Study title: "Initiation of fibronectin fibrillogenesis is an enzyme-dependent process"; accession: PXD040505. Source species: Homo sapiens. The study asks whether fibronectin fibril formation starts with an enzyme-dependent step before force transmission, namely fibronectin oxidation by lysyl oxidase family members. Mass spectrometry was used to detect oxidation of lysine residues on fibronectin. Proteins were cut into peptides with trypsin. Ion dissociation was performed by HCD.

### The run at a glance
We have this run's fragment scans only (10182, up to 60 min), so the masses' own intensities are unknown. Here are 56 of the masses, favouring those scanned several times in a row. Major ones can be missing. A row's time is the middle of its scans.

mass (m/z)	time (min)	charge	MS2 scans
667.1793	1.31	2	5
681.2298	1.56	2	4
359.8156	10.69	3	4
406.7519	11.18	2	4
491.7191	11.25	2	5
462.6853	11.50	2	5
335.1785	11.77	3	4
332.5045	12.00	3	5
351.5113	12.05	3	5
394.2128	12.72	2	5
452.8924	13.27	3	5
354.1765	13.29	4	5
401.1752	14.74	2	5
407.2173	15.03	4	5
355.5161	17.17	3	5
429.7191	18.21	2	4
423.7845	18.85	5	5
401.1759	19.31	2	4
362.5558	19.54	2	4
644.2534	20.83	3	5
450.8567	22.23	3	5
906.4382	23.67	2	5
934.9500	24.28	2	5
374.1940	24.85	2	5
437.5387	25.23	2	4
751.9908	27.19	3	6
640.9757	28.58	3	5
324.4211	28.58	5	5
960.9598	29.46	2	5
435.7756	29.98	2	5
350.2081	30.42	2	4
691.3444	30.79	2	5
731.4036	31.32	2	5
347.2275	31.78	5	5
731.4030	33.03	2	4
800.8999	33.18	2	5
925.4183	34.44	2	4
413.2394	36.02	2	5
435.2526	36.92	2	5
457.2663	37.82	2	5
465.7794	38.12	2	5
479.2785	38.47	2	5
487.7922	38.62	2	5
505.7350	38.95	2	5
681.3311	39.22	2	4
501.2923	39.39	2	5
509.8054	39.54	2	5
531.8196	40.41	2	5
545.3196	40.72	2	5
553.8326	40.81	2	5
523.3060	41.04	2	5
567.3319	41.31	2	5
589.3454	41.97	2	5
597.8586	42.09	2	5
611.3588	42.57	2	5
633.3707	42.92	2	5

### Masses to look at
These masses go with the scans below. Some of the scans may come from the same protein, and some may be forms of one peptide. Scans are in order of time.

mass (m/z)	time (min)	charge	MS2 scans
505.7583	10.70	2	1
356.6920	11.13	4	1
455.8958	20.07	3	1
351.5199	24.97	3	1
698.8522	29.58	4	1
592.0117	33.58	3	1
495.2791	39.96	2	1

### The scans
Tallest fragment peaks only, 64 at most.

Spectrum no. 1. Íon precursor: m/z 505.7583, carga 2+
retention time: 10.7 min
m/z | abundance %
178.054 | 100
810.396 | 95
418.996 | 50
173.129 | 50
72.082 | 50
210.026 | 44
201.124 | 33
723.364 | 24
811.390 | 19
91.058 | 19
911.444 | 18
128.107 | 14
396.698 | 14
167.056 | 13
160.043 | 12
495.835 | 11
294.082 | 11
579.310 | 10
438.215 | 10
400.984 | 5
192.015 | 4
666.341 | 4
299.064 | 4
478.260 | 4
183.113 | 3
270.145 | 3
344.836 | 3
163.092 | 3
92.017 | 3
Assignments:
72.082: Imm-V
173.129: a2
183.113: b2-H2O
201.124: b2
270.145: b3-H2O
396.698: y8-H2O 2+
478.260: y4
579.310: y5
666.341: y6
723.364: y7
810.396: y8
911.444: y9
Interpretation: VTSGSTTTTR (confidence 99%)

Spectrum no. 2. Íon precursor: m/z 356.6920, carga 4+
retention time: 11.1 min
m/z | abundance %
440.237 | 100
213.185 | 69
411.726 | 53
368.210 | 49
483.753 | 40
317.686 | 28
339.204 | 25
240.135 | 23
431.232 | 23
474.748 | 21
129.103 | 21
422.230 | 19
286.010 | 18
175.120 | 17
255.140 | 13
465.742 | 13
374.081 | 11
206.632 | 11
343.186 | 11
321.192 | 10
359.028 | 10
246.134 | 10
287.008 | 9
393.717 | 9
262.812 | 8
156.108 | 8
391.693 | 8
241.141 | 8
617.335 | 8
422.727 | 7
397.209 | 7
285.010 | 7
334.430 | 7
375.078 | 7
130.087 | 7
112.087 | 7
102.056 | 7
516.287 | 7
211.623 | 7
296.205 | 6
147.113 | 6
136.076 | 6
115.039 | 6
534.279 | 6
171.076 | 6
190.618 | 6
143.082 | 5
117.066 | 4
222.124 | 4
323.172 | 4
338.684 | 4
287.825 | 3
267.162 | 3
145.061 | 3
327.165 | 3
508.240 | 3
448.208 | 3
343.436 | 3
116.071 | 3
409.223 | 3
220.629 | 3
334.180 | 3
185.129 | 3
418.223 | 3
Assignments:
102.056: a1
112.087: Imm-R-NH3
117.066: internal SG-CO
145.061: internal SG
175.120: y1
220.629: b4-H2O 2+
240.135: b2-H2O
241.141: b2-H2O isotope
267.162: y4 2+
317.686: y5 2+
339.204: b3-H2O
368.210: y6 2+
411.726: y7 2+
431.232: y8-H2O 2+
440.237: y8 2+
474.748: y9-H2O 2+
483.753: y9 2+
516.287: y4-NH3
534.279: y10 2+
617.335: y5-NH3
Interpretation: EKVTSGSTTTTRR (confidence 99%)

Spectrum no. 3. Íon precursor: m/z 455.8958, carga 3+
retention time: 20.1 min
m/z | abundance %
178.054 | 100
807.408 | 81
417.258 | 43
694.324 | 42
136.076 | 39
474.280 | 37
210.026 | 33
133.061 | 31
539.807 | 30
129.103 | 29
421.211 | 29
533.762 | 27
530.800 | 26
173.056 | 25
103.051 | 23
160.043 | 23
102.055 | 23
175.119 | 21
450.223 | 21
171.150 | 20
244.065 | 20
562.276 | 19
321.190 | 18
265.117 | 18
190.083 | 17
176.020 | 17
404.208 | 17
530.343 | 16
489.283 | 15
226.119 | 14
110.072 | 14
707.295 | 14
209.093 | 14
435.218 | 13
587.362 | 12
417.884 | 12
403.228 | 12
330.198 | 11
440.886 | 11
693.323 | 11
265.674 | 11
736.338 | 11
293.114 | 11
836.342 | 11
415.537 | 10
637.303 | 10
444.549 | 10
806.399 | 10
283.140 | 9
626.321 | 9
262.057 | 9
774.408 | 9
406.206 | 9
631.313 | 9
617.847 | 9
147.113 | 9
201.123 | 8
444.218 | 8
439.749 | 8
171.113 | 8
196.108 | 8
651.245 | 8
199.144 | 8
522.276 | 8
Assignments:
102.055: Imm-E
136.076: Imm-Y
175.119: y1
226.119: b2-NH3
265.674: y4 2+
321.190: y5-H2O 2+
330.198: y5 2+
406.206: b3
417.258: y3
417.884: y9 3+
450.223: precursor-NH3 3+
530.343: y4
562.276: y8 2+
626.321: y9 2+
707.295: b5
774.408: y6
836.342: b6
Interpretation: NKYE[Carbamidomethyl]DEINKR (confidence 50%) / NK[Carbamidomethyl]YEDEINKR (confidence 20%) / something unlisted (confidence 30%)

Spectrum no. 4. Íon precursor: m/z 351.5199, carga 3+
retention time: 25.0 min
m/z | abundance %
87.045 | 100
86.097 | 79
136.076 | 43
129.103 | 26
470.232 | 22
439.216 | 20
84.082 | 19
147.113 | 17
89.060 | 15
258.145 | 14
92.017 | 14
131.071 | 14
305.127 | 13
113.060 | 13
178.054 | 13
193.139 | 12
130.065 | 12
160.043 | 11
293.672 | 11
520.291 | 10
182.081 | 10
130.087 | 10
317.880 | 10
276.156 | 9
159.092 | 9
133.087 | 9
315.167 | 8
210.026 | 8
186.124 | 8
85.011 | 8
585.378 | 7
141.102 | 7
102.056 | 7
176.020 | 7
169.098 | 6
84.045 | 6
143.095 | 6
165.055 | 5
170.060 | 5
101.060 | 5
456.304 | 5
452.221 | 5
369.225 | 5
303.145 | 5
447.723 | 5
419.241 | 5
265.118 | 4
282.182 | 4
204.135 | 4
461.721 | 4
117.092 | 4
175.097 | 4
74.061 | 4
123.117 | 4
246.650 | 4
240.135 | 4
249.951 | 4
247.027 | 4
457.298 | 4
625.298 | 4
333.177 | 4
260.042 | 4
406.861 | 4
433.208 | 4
Assignments:
74.061: y1 2+
84.045: Imm-E-H2O
84.082: Imm-K-NH3
86.097: Imm-L/I
102.056: Imm-E
129.103: y1-H2O
130.087: y1-NH3
136.076: Imm-Y
141.102: b2-H2O 2+
147.113: y1
159.092: Imm-W
258.145: y2-H2O
276.156: y2
282.182: b2-NH3
439.216: y3
461.721: y6-NH3 2+
470.232: y6 2+
625.298: y4
Interpretation: IK[Carbamidomethyl]EWYEK (confidence 50%) / IKE[Carbamidomethyl]WYEK (confidence 15%) / [Carbamidomethyl]-IKEWYEK (confidence 10%) / something unlisted (confidence 25%)

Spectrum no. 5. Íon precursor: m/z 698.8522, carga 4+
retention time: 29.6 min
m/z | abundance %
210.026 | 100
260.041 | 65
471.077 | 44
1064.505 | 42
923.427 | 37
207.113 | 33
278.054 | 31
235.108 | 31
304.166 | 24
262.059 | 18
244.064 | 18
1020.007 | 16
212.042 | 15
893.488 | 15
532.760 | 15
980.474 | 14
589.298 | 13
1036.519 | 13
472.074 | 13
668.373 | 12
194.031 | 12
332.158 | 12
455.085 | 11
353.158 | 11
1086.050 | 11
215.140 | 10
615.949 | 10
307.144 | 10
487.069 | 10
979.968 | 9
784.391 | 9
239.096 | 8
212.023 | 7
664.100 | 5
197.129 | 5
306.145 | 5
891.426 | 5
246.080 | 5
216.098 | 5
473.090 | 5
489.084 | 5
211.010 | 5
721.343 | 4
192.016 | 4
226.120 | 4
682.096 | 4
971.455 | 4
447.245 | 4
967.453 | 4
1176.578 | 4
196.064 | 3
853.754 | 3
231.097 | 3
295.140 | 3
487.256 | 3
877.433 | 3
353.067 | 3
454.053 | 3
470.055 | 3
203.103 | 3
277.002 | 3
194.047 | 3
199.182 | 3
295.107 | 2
Assignments:
207.113: a2
235.108: b2
306.145: b3
307.144: y2
615.949: y16 3+
721.343: b7
891.426: y16-CH4SO 2+
923.427: y16 2+
971.455: y17-NH3 2+
979.968: y17 2+
980.474: y17 2+ isotope
1036.519: y18 2+
1086.050: y19 2+
Interpretation: YAATSQVLLPSKDVM[Oxidation]QGTDEHVVC[Carbamidomethyl]K (confidence 35%) / something unlisted (confidence 65%)

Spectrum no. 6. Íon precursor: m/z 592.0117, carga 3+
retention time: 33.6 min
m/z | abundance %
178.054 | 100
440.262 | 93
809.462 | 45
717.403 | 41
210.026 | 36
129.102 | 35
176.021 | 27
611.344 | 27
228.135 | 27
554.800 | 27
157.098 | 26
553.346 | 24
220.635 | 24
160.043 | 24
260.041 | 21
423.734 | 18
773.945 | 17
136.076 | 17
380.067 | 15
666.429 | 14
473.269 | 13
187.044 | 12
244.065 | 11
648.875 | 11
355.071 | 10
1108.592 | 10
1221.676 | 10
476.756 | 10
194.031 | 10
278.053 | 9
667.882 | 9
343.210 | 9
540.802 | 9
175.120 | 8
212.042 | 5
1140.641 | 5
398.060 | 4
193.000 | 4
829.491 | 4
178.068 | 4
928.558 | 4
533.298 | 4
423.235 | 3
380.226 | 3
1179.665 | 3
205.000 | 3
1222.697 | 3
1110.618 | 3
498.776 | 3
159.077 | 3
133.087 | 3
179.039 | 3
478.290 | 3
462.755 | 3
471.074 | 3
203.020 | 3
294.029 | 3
Assignments:
129.102: a2
136.076: Imm-Y
157.098: b2
175.120: y1
220.635: y4 2+
228.135: b3
343.210: y3
423.235: y4-NH3
423.734: b8 2+
440.262: y4
473.269: b9 2+
478.290: internal ALHR
553.346: y5
554.800: b10 2+
611.344: b11 2+
648.875: y11 2+
666.429: y6
667.882: b12 2+
717.403: y12 2+
773.945: y13 2+
809.462: y14 2+
829.491: y7
928.558: y8
1108.592: b10
1140.641: y10
1221.676: b11
Interpretation: GVALHRPDVYLLPPAR (confidence 99%)

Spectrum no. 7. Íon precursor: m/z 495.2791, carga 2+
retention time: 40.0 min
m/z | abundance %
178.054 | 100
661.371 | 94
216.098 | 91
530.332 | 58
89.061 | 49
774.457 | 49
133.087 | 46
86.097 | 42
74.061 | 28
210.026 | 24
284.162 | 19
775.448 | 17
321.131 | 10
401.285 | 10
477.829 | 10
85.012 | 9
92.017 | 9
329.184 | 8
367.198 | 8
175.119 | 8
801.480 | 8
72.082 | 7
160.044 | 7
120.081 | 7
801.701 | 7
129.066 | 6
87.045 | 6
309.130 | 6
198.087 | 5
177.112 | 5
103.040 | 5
Assignments:
74.061: a1
86.097: Imm-L/I
175.119: y1
198.087: b2-H2O
216.098: b2
329.184: b3
401.285: y3
530.332: y4
661.371: y5
774.457: y6
Interpretation: TNIMEILR (confidence 99%)

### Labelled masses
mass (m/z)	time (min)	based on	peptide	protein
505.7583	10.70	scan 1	VTSGSTTTTR	FGA
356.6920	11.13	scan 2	EKVTSGSTTTTRR	FGA
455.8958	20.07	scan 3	NKYE[Carbamidomethyl]DEINKR (only a guess)	KRT1 (or a close relative), if the peptide is right
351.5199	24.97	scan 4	IK[Carbamidomethyl]EWYEK (uncertain)	KRT10 (or a close relative), if the peptide is right
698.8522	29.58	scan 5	YAATSQVLLPSKDVM[Oxidation]QGTDEHVVC[Carbamidomethyl]K (only a guess)	IGHM, if the peptide is right
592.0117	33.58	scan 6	GVALHRPDVYLLPPAR	IGHM (or a close relative)
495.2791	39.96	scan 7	TNIMEILR	FGA

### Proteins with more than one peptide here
- Scans 1, 2 and 7: 3 peptides of Fibrinogen alpha chain (FGA, P02671). These scans cover residues 107-114 and 447-459 of its 866 residues.